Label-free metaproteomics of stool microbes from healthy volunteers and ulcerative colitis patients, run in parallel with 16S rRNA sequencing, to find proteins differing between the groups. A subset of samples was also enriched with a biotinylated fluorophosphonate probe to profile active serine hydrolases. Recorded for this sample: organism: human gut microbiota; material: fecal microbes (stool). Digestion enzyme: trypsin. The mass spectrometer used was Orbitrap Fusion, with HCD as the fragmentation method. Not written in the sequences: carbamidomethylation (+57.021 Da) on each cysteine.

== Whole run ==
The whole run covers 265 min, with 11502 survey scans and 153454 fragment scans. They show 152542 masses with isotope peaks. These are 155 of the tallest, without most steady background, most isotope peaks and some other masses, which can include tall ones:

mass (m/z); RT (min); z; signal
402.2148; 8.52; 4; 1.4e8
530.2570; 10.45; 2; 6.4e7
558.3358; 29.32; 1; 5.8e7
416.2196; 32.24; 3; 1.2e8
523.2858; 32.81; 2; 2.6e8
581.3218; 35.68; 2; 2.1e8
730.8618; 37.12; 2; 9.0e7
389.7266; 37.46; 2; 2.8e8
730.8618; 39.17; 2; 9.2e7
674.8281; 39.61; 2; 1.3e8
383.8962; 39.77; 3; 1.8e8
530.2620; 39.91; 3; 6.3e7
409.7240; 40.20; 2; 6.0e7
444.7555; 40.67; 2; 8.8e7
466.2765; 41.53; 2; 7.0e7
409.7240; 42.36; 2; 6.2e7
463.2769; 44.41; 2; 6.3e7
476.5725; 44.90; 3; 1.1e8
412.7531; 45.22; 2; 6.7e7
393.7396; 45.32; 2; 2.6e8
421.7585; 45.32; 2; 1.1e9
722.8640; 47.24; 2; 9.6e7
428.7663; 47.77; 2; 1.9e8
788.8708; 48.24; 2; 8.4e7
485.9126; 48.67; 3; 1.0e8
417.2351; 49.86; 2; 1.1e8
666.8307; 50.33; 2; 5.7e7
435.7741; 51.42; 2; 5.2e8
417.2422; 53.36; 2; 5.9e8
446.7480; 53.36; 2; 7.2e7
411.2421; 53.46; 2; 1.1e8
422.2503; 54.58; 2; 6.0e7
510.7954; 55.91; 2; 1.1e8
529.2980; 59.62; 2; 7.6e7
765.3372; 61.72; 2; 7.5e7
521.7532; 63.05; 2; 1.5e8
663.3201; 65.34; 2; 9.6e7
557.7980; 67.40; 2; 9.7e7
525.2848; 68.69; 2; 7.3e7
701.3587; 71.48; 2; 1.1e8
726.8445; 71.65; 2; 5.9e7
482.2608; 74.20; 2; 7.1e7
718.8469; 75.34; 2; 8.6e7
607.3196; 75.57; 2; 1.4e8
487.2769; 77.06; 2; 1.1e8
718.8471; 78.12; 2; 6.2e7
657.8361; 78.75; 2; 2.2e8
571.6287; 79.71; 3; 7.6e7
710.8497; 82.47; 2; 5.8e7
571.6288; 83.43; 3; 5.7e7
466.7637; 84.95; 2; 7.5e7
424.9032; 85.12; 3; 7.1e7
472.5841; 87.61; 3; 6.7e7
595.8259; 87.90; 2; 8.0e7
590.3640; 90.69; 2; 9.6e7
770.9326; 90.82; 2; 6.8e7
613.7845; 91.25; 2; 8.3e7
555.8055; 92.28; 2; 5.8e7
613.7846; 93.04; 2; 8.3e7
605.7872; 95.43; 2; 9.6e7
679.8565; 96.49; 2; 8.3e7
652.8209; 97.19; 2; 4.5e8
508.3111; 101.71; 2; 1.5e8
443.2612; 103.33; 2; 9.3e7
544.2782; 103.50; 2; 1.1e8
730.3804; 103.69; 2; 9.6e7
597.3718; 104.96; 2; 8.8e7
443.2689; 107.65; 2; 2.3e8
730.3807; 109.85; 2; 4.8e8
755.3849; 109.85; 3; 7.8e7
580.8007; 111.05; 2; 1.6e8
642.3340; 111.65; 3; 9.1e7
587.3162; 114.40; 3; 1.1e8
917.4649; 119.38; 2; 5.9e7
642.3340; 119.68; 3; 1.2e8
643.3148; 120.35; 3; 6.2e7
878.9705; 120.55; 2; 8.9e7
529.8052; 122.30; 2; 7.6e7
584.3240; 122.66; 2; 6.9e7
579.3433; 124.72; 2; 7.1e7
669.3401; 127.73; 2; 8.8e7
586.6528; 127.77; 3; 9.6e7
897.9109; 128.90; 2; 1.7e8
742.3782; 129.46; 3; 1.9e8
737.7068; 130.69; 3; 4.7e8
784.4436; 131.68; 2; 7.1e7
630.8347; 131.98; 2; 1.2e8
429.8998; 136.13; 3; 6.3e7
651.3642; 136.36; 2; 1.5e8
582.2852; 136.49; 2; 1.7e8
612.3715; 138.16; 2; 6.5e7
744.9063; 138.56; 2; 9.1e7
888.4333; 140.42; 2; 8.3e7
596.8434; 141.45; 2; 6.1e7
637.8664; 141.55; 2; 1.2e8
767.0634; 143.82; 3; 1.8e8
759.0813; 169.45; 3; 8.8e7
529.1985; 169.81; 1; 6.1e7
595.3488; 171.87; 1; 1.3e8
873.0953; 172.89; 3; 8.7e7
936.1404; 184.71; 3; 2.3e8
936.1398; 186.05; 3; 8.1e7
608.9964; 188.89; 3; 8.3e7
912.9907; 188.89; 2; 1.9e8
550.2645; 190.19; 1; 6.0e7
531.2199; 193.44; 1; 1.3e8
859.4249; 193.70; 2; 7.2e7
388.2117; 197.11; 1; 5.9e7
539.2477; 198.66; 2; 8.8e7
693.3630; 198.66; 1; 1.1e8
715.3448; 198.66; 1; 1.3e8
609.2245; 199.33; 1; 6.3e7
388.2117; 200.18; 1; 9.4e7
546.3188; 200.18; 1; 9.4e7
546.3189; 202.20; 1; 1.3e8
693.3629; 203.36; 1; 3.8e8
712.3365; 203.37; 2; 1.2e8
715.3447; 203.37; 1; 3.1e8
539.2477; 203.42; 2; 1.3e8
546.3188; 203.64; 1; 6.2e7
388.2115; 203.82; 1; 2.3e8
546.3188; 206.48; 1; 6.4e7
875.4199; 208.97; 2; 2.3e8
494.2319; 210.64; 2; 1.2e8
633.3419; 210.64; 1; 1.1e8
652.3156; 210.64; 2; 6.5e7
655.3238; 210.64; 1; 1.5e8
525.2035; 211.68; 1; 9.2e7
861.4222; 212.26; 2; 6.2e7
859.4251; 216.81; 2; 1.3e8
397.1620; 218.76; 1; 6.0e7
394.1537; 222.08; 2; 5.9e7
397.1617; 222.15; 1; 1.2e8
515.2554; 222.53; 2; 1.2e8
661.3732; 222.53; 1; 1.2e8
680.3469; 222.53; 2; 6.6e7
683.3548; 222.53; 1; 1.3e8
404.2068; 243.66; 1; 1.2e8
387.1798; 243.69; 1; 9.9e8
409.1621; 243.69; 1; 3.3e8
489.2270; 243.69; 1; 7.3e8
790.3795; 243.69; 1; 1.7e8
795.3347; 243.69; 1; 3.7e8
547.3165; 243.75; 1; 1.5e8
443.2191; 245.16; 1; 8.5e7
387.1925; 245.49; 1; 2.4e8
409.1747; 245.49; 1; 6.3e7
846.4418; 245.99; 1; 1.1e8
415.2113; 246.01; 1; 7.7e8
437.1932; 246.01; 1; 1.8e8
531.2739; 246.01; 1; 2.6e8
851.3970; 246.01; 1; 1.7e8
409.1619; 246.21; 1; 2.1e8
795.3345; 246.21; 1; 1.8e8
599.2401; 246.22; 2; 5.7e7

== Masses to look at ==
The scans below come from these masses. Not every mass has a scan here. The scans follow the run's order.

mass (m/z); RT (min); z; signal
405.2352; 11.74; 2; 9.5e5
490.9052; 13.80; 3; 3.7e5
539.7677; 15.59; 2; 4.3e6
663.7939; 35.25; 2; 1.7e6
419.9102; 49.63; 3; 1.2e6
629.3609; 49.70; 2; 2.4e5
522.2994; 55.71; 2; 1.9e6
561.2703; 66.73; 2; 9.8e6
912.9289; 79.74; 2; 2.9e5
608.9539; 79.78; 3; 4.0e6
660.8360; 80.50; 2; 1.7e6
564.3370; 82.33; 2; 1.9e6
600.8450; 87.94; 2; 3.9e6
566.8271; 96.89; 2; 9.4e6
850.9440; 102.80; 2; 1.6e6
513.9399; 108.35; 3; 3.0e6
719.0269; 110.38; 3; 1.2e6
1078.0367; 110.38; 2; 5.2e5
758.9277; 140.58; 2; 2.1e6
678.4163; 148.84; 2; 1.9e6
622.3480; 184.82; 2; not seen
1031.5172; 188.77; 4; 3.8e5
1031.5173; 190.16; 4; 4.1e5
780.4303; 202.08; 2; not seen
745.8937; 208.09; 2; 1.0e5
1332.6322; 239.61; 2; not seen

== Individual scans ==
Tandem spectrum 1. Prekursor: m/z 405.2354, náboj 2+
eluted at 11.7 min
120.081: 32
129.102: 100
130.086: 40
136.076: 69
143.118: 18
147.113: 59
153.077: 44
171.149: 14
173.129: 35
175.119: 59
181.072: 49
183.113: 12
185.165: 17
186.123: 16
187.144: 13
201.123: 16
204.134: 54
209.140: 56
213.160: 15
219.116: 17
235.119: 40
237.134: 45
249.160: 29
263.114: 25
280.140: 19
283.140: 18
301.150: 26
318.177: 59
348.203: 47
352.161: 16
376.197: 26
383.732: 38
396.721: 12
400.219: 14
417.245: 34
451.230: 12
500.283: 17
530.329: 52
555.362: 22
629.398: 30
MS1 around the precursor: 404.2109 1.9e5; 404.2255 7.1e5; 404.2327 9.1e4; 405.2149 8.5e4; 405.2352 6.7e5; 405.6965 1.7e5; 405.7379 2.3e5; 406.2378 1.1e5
Fragment assignments: y(1) at 147.113; y(2) at 204.134; y(3) at 318.177; y(4) at 417.245; y(5) at 530.329; y(6) at 629.398; b(1) at 181.072; b(2) at 280.140; y(1)-H2O at 129.102; y(1)-NH3 at 130.086; y(2)-H2O at 186.123; y(3)-NH3 at 301.150; y(4)-NH3 at 400.219; a(1) at 153.077; parent-NH3++ at 396.721
Best candidate: [Carbamyl]-HVLVNGK (prob. 90%)

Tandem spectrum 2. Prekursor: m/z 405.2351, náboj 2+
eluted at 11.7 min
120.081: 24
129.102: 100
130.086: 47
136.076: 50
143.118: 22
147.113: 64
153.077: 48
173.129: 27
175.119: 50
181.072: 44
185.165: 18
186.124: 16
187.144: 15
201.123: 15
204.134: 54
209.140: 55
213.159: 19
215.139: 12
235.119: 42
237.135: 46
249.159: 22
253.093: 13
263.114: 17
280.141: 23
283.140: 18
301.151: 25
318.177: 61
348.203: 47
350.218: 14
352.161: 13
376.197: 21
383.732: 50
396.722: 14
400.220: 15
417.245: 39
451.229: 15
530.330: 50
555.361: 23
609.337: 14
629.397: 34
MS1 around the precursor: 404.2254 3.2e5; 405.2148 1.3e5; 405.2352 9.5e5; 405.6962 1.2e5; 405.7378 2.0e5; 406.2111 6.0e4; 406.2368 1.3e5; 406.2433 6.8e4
Same precursor as scan 1 and at about the same time. Shared peaks include that scan's b(1), b(2), y(1), y(2), y(3), y(4), y(5) and y(6).
Fragment assignments: y(1) at 147.113; y(2) at 204.134; y(3) at 318.177; y(4) at 417.245; y(5) at 530.330; y(6) at 629.397; b(1) at 181.072; b(2) at 280.141; y(1)-H2O at 129.102; y(1)-NH3 at 130.086; y(2)-H2O at 186.124; y(3)-NH3 at 301.151; y(4)-NH3 at 400.220; a(1) at 153.077; parent-NH3++ at 396.722
Best candidate: [Carbamyl]-HVLVNGK (prob. 90%)

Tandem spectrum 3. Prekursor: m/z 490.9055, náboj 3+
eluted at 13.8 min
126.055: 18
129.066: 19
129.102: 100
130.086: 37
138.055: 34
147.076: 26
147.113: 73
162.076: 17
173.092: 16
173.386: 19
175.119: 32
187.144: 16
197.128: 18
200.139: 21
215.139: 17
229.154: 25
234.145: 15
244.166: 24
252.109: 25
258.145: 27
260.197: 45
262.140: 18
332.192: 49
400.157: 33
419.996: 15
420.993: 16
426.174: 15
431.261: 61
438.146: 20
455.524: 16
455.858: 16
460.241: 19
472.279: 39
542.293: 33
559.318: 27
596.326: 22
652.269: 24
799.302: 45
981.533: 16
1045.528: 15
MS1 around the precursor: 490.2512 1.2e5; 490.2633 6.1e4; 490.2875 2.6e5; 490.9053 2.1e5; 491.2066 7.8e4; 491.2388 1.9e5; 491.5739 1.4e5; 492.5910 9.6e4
Fragment assignments: y(1) at 147.113; y(3) at 332.192; y(4) at 431.261; y(5) at 559.318; y(9) at 1045.528; b(4) at 426.174; b(6) at 652.269; b(7) at 799.302; b(7)++ at 400.157; y(1)-H2O at 129.102; y(1)-NH3 at 130.086; y(2)-NH3 at 258.145; y(5)-NH3 at 542.293; y(9)-CH4SO at 981.533; a(2) at 147.076; internal NH at 252.109
Best candidate: SSNHPEM[Oxidation]IQVGQK (prob. 99%)

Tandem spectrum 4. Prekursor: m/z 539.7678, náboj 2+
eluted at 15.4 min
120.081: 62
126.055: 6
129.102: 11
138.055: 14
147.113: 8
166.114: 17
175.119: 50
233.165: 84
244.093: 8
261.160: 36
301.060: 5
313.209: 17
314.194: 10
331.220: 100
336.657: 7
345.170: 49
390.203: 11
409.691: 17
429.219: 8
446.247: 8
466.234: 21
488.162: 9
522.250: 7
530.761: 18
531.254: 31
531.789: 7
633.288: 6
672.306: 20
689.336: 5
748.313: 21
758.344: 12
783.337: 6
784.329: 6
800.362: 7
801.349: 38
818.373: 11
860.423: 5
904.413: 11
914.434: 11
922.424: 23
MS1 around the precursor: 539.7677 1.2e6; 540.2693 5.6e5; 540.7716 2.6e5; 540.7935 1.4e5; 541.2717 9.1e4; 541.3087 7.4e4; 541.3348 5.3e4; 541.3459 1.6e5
Fragment assignments: y(1) at 175.119; y(2) at 331.220; y(3) at 446.247; y(5) at 689.336; y(5)++ at 345.170; y(6) at 818.373; y(6)++ at 409.691; y(7)++ at 466.234; b(2) at 261.160; b(3) at 390.203; b(5) at 633.288; b(6) at 748.313; b(7) at 904.413; y(2)-H2O at 313.209; y(2)-NH3 at 314.194; y(3)-NH3 at 429.219; y(5)-NH3 at 672.306; y(5)-NH3++ at 336.657; y(6)-H2O at 800.362; y(6)-NH3 at 801.349; y(7)-NH3 at 914.434; a(2) at 233.165; parent-H2O++ at 530.761; parent-NH3++ at 531.254; internal EN at 244.093; internal ENED at 488.162; imm F at 120.081
Best candidate: FLENEDRR (prob. 99%)

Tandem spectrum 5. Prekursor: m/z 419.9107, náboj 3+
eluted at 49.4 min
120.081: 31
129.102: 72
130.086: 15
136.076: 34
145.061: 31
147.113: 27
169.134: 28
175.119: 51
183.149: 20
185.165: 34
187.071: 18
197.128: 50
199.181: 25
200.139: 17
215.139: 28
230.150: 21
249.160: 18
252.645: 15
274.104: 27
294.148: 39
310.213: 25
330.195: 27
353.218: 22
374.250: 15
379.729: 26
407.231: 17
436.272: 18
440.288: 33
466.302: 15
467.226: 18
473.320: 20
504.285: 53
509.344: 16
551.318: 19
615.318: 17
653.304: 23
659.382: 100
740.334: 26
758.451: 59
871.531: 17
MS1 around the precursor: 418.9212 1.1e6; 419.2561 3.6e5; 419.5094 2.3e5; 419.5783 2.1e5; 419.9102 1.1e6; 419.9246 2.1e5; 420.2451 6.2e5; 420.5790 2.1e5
Fragment assignments: y(1) at 175.119; y(3) at 374.250; y(4) at 473.320; y(6) at 659.382; y(6)++ at 330.195; y(7) at 758.451; y(7)++ at 379.729; y(8) at 871.531; y(8)++ at 436.272; b(2) at 145.061; b(3) at 274.104
Best candidate: SGEILVGEVAKR (prob. 99%)

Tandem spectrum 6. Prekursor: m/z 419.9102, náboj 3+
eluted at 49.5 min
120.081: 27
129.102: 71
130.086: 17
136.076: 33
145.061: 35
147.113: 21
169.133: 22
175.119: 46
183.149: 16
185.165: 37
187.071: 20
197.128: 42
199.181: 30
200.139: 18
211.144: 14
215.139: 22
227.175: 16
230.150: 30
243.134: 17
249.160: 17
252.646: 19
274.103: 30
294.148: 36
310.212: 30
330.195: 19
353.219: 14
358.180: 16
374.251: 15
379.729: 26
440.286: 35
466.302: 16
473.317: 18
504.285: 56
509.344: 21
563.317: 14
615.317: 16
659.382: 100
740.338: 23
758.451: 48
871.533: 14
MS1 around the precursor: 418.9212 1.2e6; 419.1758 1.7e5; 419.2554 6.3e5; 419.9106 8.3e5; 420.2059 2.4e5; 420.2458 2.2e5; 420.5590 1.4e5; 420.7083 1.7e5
Same precursor as scan 5 and at about the same time. The peaks in common include that scan's y(1), y(3), y(4), y(6), y(6)++, y(7), y(7)++ and y(8).
Fragment assignments: y(1) at 175.119; y(3) at 374.251; y(4) at 473.317; y(6) at 659.382; y(6)++ at 330.195; y(7) at 758.451; y(7)++ at 379.729; y(8) at 871.533; b(2) at 145.061; b(3) at 274.103
Best candidate: SGEILVGEVAKR (prob. 99%)

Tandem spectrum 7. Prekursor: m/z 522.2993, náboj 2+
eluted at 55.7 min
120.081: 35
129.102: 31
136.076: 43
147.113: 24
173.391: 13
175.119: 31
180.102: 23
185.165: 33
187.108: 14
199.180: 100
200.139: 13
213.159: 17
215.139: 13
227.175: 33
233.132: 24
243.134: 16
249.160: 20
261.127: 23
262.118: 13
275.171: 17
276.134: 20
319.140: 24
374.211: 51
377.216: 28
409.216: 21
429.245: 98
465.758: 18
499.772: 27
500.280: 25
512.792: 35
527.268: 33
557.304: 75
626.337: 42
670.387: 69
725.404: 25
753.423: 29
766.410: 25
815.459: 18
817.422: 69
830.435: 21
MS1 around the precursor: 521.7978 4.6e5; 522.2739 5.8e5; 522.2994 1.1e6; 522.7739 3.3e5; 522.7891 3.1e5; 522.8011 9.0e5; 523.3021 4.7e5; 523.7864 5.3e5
Fragment assignments: y(1) at 147.113; y(3) at 275.171; y(5) at 429.245; y(6) at 500.280; y(7) at 557.304; y(8) at 670.387; y(9) at 817.422; y(9)++ at 409.216; y(10)++ at 465.758; b(2) at 227.175; b(3) at 374.211; y(1)-H2O at 129.102; y(2)-NH3 at 187.108; y(9)-CH4SO at 753.423; y(9)-CH4SO++ at 377.216; a(2) at 199.180; internal IM[Oxidation]-CO at 233.132; internal IM[Oxidation] at 261.127
Best candidate: IIM[Oxidation]LGAPGAGK (prob. 99%)

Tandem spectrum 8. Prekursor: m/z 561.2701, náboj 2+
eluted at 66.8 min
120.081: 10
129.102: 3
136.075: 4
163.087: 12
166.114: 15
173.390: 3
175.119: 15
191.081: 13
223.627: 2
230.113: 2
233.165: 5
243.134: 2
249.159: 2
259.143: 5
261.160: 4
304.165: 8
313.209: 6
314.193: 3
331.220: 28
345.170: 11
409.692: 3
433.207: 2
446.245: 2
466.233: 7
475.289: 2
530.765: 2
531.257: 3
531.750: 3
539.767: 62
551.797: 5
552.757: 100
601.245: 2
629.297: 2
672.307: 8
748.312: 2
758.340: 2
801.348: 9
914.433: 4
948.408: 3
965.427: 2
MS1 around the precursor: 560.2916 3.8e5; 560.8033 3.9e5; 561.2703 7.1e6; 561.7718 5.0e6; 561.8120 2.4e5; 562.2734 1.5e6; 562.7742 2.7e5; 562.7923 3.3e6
Compared with scan 4, this peptide measures about 43.00 Da heavier. The peaks in common include that scan's y(1), y(2), y(3), y(5)++, y(6)++ and y(7)++. Shifted by that mass: that scan's b(2) to 304.165, b(3) to 433.207.
Fragment assignments: y(1) at 175.119; y(2) at 331.220; y(3) at 446.245; y(5)++ at 345.170; y(6)++ at 409.692; y(7)++ at 466.233; b(1) at 191.081; b(2) at 304.165; b(3) at 433.207; y(2)-H2O at 313.209; y(2)-NH3 at 314.193; y(5)-NH3 at 672.307; y(6)-NH3 at 801.348; y(7)-NH3 at 914.433; a(1) at 163.087; parent-NH3++ at 552.757; internal LE at 243.134; imm F at 120.081
Best candidate: [Carbamyl]-FLENEDRR (prob. 90%)

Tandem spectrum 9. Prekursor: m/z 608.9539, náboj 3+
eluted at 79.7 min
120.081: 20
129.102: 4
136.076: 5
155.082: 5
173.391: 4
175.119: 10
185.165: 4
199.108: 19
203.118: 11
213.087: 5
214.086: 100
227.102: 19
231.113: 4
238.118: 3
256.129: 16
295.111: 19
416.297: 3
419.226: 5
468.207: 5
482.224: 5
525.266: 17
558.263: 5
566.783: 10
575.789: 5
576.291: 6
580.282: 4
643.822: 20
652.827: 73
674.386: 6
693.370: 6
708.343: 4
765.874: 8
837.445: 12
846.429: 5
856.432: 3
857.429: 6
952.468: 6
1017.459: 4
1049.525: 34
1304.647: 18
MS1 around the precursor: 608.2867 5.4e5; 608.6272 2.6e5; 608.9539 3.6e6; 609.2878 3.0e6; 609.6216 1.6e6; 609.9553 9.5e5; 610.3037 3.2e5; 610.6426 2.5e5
Fragment assignments: y(1) at 175.119; y(3) at 416.297; y(5) at 674.386; y(6) at 837.445; y(6)++ at 419.226; y(7) at 952.468; y(8) at 1049.525; y(8)++ at 525.266; y(9)++ at 575.789; y(11) at 1304.647; y(11)++ at 652.827; y(13)++ at 765.874; b(2) at 295.111; y(9)-H2O++ at 566.783; y(11)-H2O++ at 643.822; y(12)-H2O++ at 708.343; b(2)-CH4SO at 231.113; internal PG at 155.082; internal TP at 199.108; internal PD at 213.087; internal PE at 227.102; internal PGT-H2O at 238.118; internal PGT at 256.129; internal PGTPD at 468.207; internal PEPGT at 482.224; imm F at 120.081; imm Y at 136.076; y(9)++ 13C at 576.291
Best candidate: FM[Oxidation]PEPGTPDYEELKR (prob. 99%)

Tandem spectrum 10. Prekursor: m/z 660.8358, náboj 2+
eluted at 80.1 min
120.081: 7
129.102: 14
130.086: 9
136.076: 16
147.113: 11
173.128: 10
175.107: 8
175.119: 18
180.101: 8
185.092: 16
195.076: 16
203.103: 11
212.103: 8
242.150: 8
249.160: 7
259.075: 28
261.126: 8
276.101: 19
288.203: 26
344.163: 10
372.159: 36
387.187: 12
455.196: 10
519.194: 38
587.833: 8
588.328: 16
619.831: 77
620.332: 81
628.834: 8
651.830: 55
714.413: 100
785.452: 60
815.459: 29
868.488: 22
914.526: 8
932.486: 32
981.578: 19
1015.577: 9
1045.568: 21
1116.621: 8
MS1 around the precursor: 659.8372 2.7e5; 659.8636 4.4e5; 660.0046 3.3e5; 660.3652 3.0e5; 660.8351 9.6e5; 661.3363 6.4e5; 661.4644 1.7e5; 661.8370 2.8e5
Fragment assignments: y(1) at 175.119; y(2) at 288.203; y(6) at 714.413; y(7) at 785.452; y(8) at 932.486; y(9) at 1045.568; b(2) at 276.101; y(8)-CH4SO at 868.488; y(9)-CH4SO at 981.578; b(2)-CH4SO at 212.103; b(2)-NH3 at 259.075; b(3)-NH3 at 372.159; b(4)-NH3 at 519.194; parent-CH4SO++ at 628.834; parent-H2O++ at 651.830; internal M[Oxidation]I at 261.126
Best candidate: QM[Oxidation]IM[Oxidation]APTVELR (prob. 99%)

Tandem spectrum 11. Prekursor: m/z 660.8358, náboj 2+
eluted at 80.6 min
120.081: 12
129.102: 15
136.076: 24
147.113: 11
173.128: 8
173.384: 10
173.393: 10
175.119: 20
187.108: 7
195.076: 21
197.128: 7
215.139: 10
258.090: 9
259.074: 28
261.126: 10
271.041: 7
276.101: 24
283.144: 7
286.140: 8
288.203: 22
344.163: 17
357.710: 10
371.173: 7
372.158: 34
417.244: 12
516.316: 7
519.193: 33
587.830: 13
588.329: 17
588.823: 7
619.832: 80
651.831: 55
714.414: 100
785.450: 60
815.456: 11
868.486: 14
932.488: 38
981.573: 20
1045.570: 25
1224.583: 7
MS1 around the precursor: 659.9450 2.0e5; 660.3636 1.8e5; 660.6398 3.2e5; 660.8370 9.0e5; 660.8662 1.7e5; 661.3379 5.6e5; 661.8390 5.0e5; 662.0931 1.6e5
The same precursor as scan 10 and at about the same time. Recurring here: scan 10's b(2), y(1), y(2), y(6), y(7), y(8) and y(9).
Fragment assignments: y(1) at 175.119; y(2) at 288.203; y(3) at 417.244; y(4) at 516.316; y(6) at 714.414; y(6)++ at 357.710; y(7) at 785.450; y(8) at 932.488; y(9) at 1045.570; b(2) at 276.101; y(8)-CH4SO at 868.486; y(9)-CH4SO at 981.573; b(2)-H2O at 258.090; b(2)-NH3 at 259.074; b(3)-H2O at 371.173; b(3)-NH3 at 372.158; b(4)-NH3 at 519.193; parent-H2O++ at 651.831; internal M[Oxidation]I at 261.126
Best candidate: QM[Oxidation]IM[Oxidation]APTVELR (prob. 99%)

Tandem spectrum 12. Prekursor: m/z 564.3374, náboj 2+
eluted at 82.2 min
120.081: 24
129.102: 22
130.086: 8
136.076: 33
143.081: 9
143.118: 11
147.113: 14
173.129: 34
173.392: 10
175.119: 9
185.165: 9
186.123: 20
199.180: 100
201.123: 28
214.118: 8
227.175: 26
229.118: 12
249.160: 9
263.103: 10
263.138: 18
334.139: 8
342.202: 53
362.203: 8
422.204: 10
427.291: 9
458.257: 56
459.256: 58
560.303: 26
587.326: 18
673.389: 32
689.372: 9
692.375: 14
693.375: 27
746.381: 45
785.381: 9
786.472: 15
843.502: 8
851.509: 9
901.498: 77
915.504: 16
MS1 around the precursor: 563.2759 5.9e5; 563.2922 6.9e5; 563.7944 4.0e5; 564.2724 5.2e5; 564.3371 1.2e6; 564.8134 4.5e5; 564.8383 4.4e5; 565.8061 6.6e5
Fragment assignments: y(1) at 147.113; y(3) at 362.203; y(4) at 459.256; y(5) at 560.303; y(6) at 673.389; y(7) at 786.472; y(8) at 901.498; b(2) at 227.175; b(3) at 342.202; y(1)-H2O at 129.102; y(1)-NH3 at 130.086; a(2) at 199.180; internal ID-CO at 201.123; internal ID at 229.118
Best candidate: LIDIITPSQK (prob. 99%)

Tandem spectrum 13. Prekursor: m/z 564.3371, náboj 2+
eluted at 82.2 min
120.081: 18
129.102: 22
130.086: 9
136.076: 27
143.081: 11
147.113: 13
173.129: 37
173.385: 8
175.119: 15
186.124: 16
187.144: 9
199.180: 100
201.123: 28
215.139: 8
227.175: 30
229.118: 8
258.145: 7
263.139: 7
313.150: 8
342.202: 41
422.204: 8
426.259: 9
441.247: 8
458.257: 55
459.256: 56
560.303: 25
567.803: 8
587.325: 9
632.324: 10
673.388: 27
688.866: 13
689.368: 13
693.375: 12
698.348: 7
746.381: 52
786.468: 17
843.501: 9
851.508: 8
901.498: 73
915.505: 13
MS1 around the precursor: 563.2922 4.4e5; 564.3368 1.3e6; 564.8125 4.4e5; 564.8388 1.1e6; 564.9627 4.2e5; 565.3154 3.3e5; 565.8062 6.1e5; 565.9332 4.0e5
The same precursor as scan 12 and at about the same time. Shared peaks include scan 12's b(2), b(3), y(1), y(4), y(5), y(6), y(7) and y(8).
Fragment assignments: y(1) at 147.113; y(4) at 459.256; y(5) at 560.303; y(6) at 673.388; y(7) at 786.468; y(8) at 901.498; b(2) at 227.175; b(3) at 342.202; y(1)-H2O at 129.102; y(1)-NH3 at 130.086; y(2)-NH3 at 258.145; y(4)-H2O at 441.247; a(2) at 199.180; internal IT-CO at 187.144; internal ID-CO at 201.123; internal IT at 215.139; internal ID at 229.118; internal PSQ at 313.150
Best candidate: LIDIITPSQK (prob. 99%)

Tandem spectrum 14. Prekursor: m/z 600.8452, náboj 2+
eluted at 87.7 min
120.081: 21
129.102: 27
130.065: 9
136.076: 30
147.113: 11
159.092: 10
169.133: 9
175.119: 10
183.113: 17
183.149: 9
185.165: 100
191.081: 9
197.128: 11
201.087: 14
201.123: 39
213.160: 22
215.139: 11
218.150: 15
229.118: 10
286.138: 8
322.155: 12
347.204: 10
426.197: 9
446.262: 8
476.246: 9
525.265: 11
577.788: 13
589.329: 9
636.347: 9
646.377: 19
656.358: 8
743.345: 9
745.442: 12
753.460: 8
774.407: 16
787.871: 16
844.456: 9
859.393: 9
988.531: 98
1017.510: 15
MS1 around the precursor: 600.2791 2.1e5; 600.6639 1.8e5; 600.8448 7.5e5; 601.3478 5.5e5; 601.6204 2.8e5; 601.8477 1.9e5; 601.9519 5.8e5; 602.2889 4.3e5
Fragment assignments: y(1) at 147.113; y(2) at 218.150; y(4) at 446.262; y(6) at 646.377; y(7) at 745.442; y(10) at 988.531; b(2) at 213.160; b(7) at 656.358; y(1)-H2O at 129.102; y(2)-NH3 at 201.123; a(2) at 185.165; internal LDG at 286.138
Best candidate: VLDGAVTVLDAK (prob. 99%)
Another precursor seems to contribute: EVAEYGHGWGQLEATR, charge 3, m/z 601.62; its peaks: y(1) at 175.119; b(2) at 229.118; y(3) at 347.204; y(4) at 476.246; y(5) at 589.329; y(7) at 774.407; y(9) at 1017.510

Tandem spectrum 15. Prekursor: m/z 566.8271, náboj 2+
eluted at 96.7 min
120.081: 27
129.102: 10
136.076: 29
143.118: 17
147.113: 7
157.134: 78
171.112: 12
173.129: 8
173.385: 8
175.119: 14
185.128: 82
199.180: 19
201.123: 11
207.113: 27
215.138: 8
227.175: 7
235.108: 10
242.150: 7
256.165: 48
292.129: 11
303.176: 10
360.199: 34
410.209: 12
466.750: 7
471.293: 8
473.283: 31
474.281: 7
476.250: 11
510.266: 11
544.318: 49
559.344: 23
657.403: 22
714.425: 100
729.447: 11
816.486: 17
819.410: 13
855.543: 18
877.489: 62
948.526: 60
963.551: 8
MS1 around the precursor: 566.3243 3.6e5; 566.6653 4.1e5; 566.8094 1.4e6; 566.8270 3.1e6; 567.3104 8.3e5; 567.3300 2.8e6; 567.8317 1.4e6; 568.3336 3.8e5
Fragment assignments: y(1) at 175.119; y(3) at 303.176; y(4) at 360.199; y(5) at 473.283; y(6) at 544.318; y(7) at 657.403; b(2) at 171.112; b(3) at 242.150; b(5) at 476.250; a(2) at 143.118; internal ALA at 256.165; imm Y at 136.076
Best candidate: GLAYALAIGGAR (prob. 99%)

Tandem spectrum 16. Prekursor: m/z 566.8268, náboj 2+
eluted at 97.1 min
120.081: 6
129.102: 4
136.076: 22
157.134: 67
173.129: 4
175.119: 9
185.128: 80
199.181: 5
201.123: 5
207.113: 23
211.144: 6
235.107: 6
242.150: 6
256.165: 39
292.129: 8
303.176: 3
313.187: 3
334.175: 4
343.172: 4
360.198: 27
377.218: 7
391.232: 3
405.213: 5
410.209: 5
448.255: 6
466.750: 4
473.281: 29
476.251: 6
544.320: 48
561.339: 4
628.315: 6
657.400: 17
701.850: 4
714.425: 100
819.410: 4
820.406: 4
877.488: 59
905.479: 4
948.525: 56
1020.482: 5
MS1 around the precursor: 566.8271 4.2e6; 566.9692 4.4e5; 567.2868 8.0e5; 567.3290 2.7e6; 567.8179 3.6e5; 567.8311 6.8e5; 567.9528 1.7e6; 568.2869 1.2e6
Same precursor as scan 15 and at about the same time. Shared peaks include scan 15's b(3), b(5), y(1), y(3), y(4), y(5), y(6) and y(7).
Fragment assignments: y(1) at 175.119; y(3) at 303.176; y(4) at 360.198; y(5) at 473.281; y(6) at 544.320; y(7) at 657.400; b(3) at 242.150; b(4) at 405.213; b(5) at 476.251; y(4)-NH3 at 343.172; a(4) at 377.218; a(5) at 448.255; internal ALA at 256.165; imm Y at 136.076
Best candidate: GLAYALAIGGAR (prob. 99%)

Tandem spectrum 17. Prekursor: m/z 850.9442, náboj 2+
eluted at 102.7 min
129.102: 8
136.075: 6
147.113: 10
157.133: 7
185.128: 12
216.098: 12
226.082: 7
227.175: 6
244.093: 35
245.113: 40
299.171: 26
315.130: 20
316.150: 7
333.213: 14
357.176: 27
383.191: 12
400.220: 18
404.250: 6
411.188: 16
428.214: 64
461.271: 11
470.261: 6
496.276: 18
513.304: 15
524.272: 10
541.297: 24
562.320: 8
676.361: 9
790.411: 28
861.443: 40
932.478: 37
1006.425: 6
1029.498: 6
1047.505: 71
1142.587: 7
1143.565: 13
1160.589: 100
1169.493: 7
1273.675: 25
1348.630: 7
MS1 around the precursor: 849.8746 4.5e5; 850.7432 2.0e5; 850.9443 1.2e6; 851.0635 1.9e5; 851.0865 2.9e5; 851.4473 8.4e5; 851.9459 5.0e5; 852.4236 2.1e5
Fragment assignments: nothing assigned
Best candidate: unknown

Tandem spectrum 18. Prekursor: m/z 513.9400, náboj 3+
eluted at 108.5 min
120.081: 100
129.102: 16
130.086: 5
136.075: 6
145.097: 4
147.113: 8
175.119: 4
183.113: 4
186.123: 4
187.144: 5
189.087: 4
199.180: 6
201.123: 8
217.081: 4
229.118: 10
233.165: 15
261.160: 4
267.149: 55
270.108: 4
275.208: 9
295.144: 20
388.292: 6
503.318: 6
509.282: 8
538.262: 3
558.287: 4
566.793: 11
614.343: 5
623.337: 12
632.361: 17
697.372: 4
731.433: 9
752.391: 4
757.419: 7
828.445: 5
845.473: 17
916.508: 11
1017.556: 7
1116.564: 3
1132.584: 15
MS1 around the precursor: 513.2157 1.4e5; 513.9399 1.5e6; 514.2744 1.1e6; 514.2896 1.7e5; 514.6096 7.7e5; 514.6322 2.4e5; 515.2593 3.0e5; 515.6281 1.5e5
Fragment assignments: y(1) at 147.113; y(2) at 275.208; y(3) at 388.292; y(4) at 503.318; y(5) at 632.361; y(6) at 731.433; y(7) at 845.473; y(8) at 916.508; y(9) at 1017.556; y(9)++ at 509.282; y(10) at 1132.584; y(10)++ at 566.793; y(11)++ at 623.337; b(2) at 295.144; y(1)-H2O at 129.102; y(1)-NH3 at 130.086; y(7)-NH3 at 828.445; y(10)-NH3++ at 558.287; a(2) at 267.149; internal DT-CO at 189.087; internal ID-CO at 201.123; internal DT at 217.081; internal ID at 229.118; internal FI-CO at 233.165; internal FI at 261.160; imm F at 120.081
Best candidate: FFIDTANVEDIKK (prob. 99%)

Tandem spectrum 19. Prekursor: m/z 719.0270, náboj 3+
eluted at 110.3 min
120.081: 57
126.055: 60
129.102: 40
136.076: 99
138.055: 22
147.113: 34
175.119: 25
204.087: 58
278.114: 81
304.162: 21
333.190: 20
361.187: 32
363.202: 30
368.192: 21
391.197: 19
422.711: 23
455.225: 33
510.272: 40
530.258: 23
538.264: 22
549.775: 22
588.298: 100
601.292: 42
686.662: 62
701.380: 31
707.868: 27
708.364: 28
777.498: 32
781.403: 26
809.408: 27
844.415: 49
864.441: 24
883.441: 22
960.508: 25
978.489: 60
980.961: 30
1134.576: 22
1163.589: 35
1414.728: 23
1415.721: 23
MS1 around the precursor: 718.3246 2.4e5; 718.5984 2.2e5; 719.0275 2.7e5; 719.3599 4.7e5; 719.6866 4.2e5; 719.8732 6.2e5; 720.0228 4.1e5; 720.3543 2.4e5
Fragment assignments: y(1) at 175.119; y(3) at 333.190; y(9) at 1163.589; y(13)++ at 809.408; b(3) at 278.114; b(4) at 391.197; b(5) at 538.264; a(4) at 363.202; a(5) at 510.272; internal PTQQ at 455.225; imm F at 120.081; imm Y at 136.076
Best candidate: GGYIFPTQQPN[HexNAc]TTTLASR (prob. 20%); else GGYIFPTQQPNTT[HexNAc]TLASR (prob. 5%); else GGYIFPTQQPNTTT[HexNAc]LASR (prob. 5%); else GGYIFPTQQPNT[HexNAc]TTLASR (prob. 5%)
These differ only in where the modification sits.

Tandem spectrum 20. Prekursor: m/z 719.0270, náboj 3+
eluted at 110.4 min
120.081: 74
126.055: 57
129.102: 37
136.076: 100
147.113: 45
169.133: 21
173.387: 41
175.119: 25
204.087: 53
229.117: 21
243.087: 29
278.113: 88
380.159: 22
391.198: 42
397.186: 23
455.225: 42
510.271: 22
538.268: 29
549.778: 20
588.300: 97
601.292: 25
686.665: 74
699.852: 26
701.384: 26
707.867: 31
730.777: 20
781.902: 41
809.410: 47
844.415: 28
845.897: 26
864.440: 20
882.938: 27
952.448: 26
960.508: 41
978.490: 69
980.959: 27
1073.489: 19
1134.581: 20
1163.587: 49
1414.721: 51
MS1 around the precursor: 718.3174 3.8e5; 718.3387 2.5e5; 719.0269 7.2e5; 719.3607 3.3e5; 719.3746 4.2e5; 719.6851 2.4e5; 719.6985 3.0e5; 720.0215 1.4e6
Fragment assignments: y(1) at 175.119; y(9) at 1163.587; y(13)++ at 809.410; y(14)++ at 882.938; b(3) at 278.113; b(4) at 391.198; b(5) at 538.268; b(8) at 864.440; a(5) at 510.271; internal PTQQ at 455.225; imm F at 120.081; imm Y at 136.076
Best candidate: GGYIFPTQQPN[HexNAc]TTTLASR (prob. 15%); else GGYIFPTQQPNTTTLAS[HexNAc]R (prob. 5%); else GGYIFPTQQPNTT[HexNAc]TLASR (prob. 5%); else GGYIFPTQQPNTTT[HexNAc]LASR (prob. 5%)
These differ only in where the modification sits.

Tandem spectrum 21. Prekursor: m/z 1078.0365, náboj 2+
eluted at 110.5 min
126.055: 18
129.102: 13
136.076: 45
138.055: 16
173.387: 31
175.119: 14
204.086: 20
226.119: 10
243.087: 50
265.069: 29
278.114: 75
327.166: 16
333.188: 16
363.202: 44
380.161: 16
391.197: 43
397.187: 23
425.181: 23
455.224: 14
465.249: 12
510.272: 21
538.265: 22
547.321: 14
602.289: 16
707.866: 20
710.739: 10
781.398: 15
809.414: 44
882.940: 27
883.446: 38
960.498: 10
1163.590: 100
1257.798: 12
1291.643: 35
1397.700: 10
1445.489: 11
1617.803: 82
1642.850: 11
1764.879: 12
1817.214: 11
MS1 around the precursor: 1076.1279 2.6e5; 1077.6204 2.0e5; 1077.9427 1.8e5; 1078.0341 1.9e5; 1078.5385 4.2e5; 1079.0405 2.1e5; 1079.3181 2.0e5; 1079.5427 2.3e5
Fragment assignments: y(1) at 175.119; y(3) at 333.188; y(5) at 547.321; y(9) at 1163.590; y(10) at 1291.643; y(13) at 1617.803; y(13)++ at 809.414; y(14) at 1764.879; y(14)++ at 882.940; b(3) at 278.114; b(4) at 391.197; b(5) at 538.265; a(4) at 363.202; a(5) at 510.272; internal QP at 226.119; internal PTQ at 327.166; internal PTQQ at 455.224; imm Y at 136.076; y(14)++ 13C at 883.446
Best candidate: GGYIFPTQQPN[HexNAc]TTTLASR (prob. 25%); else GGYIFPTQQPNTT[HexNAc]TLASR (prob. 5%); else GGYIFPTQQPNT[HexNAc]TTLASR (prob. 5%)
These differ only in where the modification sits.

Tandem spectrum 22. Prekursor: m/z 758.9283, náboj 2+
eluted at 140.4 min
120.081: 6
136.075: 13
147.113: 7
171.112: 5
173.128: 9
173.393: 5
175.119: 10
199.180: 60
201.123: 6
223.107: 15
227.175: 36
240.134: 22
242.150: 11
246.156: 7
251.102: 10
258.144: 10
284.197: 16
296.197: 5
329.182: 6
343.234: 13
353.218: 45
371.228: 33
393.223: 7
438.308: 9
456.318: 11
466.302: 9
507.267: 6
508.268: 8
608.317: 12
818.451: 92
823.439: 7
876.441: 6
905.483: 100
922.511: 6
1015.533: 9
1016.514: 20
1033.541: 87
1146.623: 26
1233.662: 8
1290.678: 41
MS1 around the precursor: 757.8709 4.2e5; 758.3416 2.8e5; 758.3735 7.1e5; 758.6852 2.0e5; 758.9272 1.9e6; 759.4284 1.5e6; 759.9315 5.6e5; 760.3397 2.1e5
Fragment assignments: y(1) at 175.119; y(2) at 246.156; y(3) at 393.223; y(4) at 507.267; y(5) at 608.317; y(7) at 818.451; y(8) at 905.483; y(9) at 1033.541; y(10) at 1146.623; y(11) at 1233.662; y(12) at 1290.678; b(2) at 227.175; b(3) at 284.197; b(4) at 371.228; y(9)-H2O at 1015.533; y(9)-NH3 at 1016.514; y(9)-H2O++ at 508.268; b(4)-H2O at 353.218; b(5)-H2O at 466.302; a(2) at 199.180; a(4) at 343.234; internal LG at 171.112; internal SL-CO at 173.128; internal SL at 201.123; internal LGS-H2O at 240.134; internal LQ at 242.150; internal LGS at 258.144; internal SLQ at 329.182; imm F at 120.081
Best candidate: LLGSLQSPITNFAR (prob. 99%)

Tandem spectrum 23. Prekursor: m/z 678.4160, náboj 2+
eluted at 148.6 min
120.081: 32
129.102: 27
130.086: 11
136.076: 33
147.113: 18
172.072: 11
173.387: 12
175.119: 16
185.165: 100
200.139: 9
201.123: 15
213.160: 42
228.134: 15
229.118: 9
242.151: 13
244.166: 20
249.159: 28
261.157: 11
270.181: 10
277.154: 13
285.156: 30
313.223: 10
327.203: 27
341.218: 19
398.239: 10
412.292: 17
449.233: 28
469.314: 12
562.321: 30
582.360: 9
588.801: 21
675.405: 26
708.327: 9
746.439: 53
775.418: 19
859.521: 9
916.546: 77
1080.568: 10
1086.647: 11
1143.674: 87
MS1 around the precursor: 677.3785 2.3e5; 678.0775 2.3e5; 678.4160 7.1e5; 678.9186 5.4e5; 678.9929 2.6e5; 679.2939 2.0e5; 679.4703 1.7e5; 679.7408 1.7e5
Fragment assignments: y(1) at 147.113; y(2) at 261.157; y(4) at 449.233; y(5) at 562.321; y(6) at 675.405; y(7) at 746.439; y(8) at 859.521; y(9) at 916.546; y(11) at 1086.647; y(12) at 1143.674; b(2) at 213.160; b(3) at 270.181; b(4) at 327.203; y(1)-H2O at 129.102; y(1)-NH3 at 130.086; a(2) at 185.165; internal IS at 201.123; internal LGG at 228.134; internal GIA at 242.151; internal GGLG at 285.156; internal LGGL at 341.218
Best candidate: VLGGLGIAIISTNK (prob. 99%)

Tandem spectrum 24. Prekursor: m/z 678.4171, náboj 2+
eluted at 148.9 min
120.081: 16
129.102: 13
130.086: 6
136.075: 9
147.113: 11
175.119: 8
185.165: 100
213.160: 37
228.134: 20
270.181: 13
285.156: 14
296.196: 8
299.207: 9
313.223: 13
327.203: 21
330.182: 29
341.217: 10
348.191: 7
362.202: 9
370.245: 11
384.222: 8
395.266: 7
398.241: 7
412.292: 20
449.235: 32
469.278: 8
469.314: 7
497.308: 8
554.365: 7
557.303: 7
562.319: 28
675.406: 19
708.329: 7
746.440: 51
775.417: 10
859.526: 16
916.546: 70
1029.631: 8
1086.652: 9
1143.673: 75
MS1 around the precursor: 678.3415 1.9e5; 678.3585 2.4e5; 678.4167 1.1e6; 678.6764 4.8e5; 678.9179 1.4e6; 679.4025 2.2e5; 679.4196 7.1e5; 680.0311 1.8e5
The same precursor as scan 23 and at about the same time. The peaks in common include scan 23's y(4), y(5), y(6), y(7), y(8), y(9), y(11) and y(12).
Fragment assignments: y(1) at 147.113; y(3) at 362.202; y(4) at 449.235; y(5) at 562.319; y(6) at 675.406; y(7) at 746.440; y(8) at 859.526; y(9) at 916.546; y(10) at 1029.631; y(11) at 1086.652; y(12) at 1143.673; b(2) at 213.160; b(3) at 270.181; b(4) at 327.203; b(6) at 497.308; y(1)-H2O at 129.102; y(1)-NH3 at 130.086; a(2) at 185.165; a(4) at 299.207; a(6) at 469.314; internal LGG at 228.134; internal GGLG at 285.156; internal LGGL at 341.217
Best candidate: VLGGLGIAIISTNK (prob. 99%)

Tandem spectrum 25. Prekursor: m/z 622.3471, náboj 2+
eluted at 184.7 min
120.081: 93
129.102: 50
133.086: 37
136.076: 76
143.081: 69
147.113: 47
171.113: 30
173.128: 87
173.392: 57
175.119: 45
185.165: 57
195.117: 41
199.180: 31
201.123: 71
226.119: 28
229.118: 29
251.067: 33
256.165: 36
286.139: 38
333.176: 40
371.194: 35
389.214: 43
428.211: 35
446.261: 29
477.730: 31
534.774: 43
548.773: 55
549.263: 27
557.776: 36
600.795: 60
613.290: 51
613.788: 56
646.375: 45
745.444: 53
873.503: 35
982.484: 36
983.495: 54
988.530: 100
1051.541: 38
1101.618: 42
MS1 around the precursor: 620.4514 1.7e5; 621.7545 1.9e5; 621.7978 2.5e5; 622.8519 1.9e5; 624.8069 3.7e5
Relative to scan 14, the neutral mass is about 43.00 Da heavier. Recurring here: scan 14's y(1), y(4), y(6), y(7) and y(10). Shifted by that mass: that scan's b(2) to 256.165.
Fragment assignments: y(1) at 147.113; y(3) at 333.176; y(4) at 446.261; y(6) at 646.375; y(7) at 745.444; y(9) at 873.503; y(10) at 988.530; y(11) at 1101.618; b(1) at 143.081; b(2) at 256.165; b(3) at 371.194; b(4) at 428.211; y(1)-H2O at 129.102; y(2)-NH3 at 201.123; internal LDG at 286.139
Best candidate: [Carbamyl]-VLDGAVTVLDAK (prob. 90%)

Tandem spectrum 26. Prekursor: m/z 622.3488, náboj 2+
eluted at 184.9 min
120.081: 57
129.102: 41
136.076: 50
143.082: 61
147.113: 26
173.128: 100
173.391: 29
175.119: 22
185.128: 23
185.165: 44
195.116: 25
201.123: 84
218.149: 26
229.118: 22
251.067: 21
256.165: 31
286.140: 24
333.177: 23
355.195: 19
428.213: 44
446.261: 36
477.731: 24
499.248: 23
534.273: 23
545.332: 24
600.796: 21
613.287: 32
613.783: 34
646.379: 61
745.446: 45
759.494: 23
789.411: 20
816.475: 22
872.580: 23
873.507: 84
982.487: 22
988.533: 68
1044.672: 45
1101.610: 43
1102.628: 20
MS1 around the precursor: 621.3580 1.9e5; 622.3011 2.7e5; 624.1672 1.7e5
Same precursor as scan 25 and at about the same time. Recurring here: that scan's y(1), y(3), y(4), y(6), y(7), y(9), y(10) and y(11).
Fragment assignments: y(1) at 147.113; y(2) at 218.149; y(3) at 333.177; y(4) at 446.261; y(5) at 545.332; y(6) at 646.379; y(7) at 745.446; y(8) at 816.475; y(9) at 873.507; y(10) at 988.533; y(11) at 1101.610; b(1) at 143.082; b(2) at 256.165; b(4) at 428.213; b(5) at 499.248; y(1)-H2O at 129.102; y(2)-NH3 at 201.123; internal LD at 229.118; internal LDG at 286.140
Best candidate: [Carbamyl]-VLDGAVTVLDAK (prob. 90%)

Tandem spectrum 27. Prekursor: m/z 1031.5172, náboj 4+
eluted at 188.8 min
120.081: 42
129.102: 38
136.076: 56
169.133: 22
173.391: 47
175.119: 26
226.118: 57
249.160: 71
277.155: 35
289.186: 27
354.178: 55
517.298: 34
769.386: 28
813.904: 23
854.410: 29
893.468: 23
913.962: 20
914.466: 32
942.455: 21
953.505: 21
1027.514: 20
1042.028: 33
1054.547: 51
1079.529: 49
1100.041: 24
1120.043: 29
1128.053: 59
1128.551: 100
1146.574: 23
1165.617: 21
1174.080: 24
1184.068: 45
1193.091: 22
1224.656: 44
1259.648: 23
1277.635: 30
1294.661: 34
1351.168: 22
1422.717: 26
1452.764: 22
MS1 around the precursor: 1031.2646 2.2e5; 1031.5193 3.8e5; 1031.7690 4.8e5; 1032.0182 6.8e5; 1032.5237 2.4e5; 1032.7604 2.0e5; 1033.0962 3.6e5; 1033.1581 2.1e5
Fragment assignments: y(3) at 289.186; y(5) at 517.298; y(9) at 953.505; y(10) at 1054.547; y(12) at 1224.656; y(14) at 1452.764; y(17)++ at 913.962; y(20)++ at 1042.028; y(22)++ at 1128.053; b(2) at 277.155; b(7) at 769.386; b(11) at 1165.617; b(12) at 1294.661; b(13) at 1422.717; b(15)++ at 813.904; y(1)-H2O at 129.102; b(12)-NH3 at 1277.635; a(2) at 249.160; imm F at 120.081; imm Y at 136.076; y(17)++ 13C at 914.466; y(22)++ 13C at 1128.551
Best candidate: YLGSYGKPVSIEQFGLQGDGAQNM[Oxidation]IDLGITAEHVVEAAK selected as M+1 (prob. 85%)

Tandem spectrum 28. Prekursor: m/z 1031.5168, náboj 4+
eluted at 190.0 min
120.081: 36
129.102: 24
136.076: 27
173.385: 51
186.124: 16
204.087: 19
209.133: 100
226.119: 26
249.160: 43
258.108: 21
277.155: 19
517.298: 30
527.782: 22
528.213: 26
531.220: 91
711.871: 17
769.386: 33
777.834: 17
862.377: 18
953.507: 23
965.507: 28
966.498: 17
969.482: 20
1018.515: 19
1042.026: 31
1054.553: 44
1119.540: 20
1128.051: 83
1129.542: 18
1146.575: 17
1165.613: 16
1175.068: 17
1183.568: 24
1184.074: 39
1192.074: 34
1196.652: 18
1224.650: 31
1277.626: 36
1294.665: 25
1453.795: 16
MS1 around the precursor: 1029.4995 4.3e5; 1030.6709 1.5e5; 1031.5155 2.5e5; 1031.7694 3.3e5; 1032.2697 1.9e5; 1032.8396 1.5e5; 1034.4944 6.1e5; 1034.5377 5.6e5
Fragment assignments: y(5) at 517.298; y(9) at 953.507; y(10) at 1054.553; y(10)++ at 527.782; y(12) at 1224.650; y(20)++ at 1042.026; y(22)++ at 1128.051; y(23)++ at 1192.074; b(2) at 277.155; b(7) at 769.386; b(9) at 965.507; b(11) at 1165.613; b(12) at 1294.665; b(13)++ at 711.871; y(1)-H2O at 129.102; y(18)-NH3++ at 969.482; y(22)-NH3++ at 1119.540; y(23)-NH3++ at 1183.568; b(12)-NH3 at 1277.626; a(2) at 249.160; internal GK at 186.124; internal EQ at 258.108; imm F at 120.081; imm Y at 136.076; y(23)-NH3++ 13C at 1184.074
Best candidate: YLGSYGKPVSIEQFGLQGDGAQNM[Oxidation]IDLGITAEHVVEAAK selected as M+1 (prob. 85%)

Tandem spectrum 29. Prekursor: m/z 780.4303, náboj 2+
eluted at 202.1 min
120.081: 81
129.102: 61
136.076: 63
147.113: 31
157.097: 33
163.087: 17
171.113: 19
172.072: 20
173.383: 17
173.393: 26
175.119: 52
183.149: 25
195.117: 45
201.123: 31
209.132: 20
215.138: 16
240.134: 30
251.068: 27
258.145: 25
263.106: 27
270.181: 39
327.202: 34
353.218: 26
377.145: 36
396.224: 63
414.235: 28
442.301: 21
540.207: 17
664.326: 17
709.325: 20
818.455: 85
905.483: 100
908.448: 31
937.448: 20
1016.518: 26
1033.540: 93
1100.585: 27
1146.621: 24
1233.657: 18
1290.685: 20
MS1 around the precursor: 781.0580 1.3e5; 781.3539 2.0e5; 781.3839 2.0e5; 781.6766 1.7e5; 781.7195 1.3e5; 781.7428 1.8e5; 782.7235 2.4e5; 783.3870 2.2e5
Compared with scan 22, the neutral mass is about 43.00 Da heavier. The peaks in common include scan 22's y(1), y(7), y(8), y(9), y(10), y(11) and y(12). Moved by the same mass: that scan's b(2) to 270.181, b(3) to 327.202, b(4) to 414.235.
Fragment assignments: y(1) at 175.119; y(7) at 818.455; y(8) at 905.483; y(9) at 1033.540; y(10) at 1146.621; y(11) at 1233.657; y(12) at 1290.685; b(1) at 157.097; b(2) at 270.181; b(3) at 327.202; b(4) at 414.235; y(9)-NH3 at 1016.518; b(4)-H2O at 396.224; a(1) at 129.102; internal LG at 171.113; internal SL at 201.123; internal IT at 215.138; internal LGS-H2O at 240.134; internal LGS at 258.145; imm F at 120.081
Best candidate: [Carbamyl]-LLGSLQSPITNFAR (prob. 85%)

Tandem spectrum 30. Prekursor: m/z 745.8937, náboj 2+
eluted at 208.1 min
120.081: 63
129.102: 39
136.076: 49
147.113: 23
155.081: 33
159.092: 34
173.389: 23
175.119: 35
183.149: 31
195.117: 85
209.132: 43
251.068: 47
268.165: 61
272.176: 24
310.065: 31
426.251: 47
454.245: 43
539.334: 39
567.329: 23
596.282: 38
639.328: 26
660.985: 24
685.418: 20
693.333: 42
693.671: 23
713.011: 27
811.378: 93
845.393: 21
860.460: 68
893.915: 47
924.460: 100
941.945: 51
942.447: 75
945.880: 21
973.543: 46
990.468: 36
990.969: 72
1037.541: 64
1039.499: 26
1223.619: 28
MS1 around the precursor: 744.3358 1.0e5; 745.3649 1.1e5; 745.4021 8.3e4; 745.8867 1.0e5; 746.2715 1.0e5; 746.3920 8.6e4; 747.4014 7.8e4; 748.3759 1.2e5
Fragment assignments: y(1) at 175.119; y(5) at 639.328; y(7) at 811.378; y(8) at 924.460; y(9) at 1037.541; y(10) at 1223.619; b(2) at 155.081; b(3) at 268.165; b(4) at 454.245; b(5) at 567.329; y(8)-CH4SO at 860.460; y(9)-CH4SO at 973.543; a(4) at 426.251; a(5) at 539.334; imm F at 120.081; imm W at 159.092
Best candidate: GPLWILGDIFM[Oxidation]GR (prob. 99%)

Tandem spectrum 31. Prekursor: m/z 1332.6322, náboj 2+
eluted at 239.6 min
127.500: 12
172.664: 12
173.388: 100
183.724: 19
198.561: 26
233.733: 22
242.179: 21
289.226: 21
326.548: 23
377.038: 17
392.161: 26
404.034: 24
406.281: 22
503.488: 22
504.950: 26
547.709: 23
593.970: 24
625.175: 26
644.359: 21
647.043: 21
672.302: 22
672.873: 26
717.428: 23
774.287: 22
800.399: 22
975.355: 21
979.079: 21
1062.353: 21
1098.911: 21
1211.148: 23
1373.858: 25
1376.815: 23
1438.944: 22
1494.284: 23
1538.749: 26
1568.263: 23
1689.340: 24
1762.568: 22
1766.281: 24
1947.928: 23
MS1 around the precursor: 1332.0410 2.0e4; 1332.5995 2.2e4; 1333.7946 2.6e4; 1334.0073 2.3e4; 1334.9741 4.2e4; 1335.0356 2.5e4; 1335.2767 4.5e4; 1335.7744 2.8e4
Fragment assignments: nothing assigned
Best candidate: no confident match

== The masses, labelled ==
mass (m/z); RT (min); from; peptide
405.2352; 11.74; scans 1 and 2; [Carbamyl]-HVLVNGK
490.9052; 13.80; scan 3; SSNHPEM[Oxidation]IQVGQK
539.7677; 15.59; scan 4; FLENEDRR
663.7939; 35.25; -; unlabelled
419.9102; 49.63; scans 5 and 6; SGEILVGEVAKR
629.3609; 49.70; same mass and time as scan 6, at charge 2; SGEILVGEVAKR
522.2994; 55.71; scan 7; IIM[Oxidation]LGAPGAGK
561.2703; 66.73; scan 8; [Carbamyl]-FLENEDRR
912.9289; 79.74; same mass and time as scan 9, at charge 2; FM[Oxidation]PEPGTPDYEELKR
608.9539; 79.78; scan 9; FM[Oxidation]PEPGTPDYEELKR
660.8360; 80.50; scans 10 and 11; QM[Oxidation]IM[Oxidation]APTVELR
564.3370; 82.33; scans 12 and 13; LIDIITPSQK
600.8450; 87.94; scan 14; VLDGAVTVLDAK
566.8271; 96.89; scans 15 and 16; GLAYALAIGGAR
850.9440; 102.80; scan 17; unlabelled
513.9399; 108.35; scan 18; FFIDTANVEDIKK
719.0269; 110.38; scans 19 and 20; GGYIFPTQQPN[HexNAc]TTTLASR (only a guess)
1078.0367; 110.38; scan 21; GGYIFPTQQPN[HexNAc]TTTLASR (only a guess)
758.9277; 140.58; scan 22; LLGSLQSPITNFAR
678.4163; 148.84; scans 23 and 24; VLGGLGIAIISTNK
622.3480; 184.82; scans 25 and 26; [Carbamyl]-VLDGAVTVLDAK
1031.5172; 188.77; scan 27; YLGSYGKPVSIEQFGLQGDGAQNM[Oxidation]IDLGITAEHVVEAAK selected as M+1
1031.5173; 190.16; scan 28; YLGSYGKPVSIEQFGLQGDGAQNM[Oxidation]IDLGITAEHVVEAAK selected as M+1
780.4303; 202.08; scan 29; [Carbamyl]-LLGSLQSPITNFAR
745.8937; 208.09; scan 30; GPLWILGDIFM[Oxidation]GR
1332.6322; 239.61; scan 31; unlabelled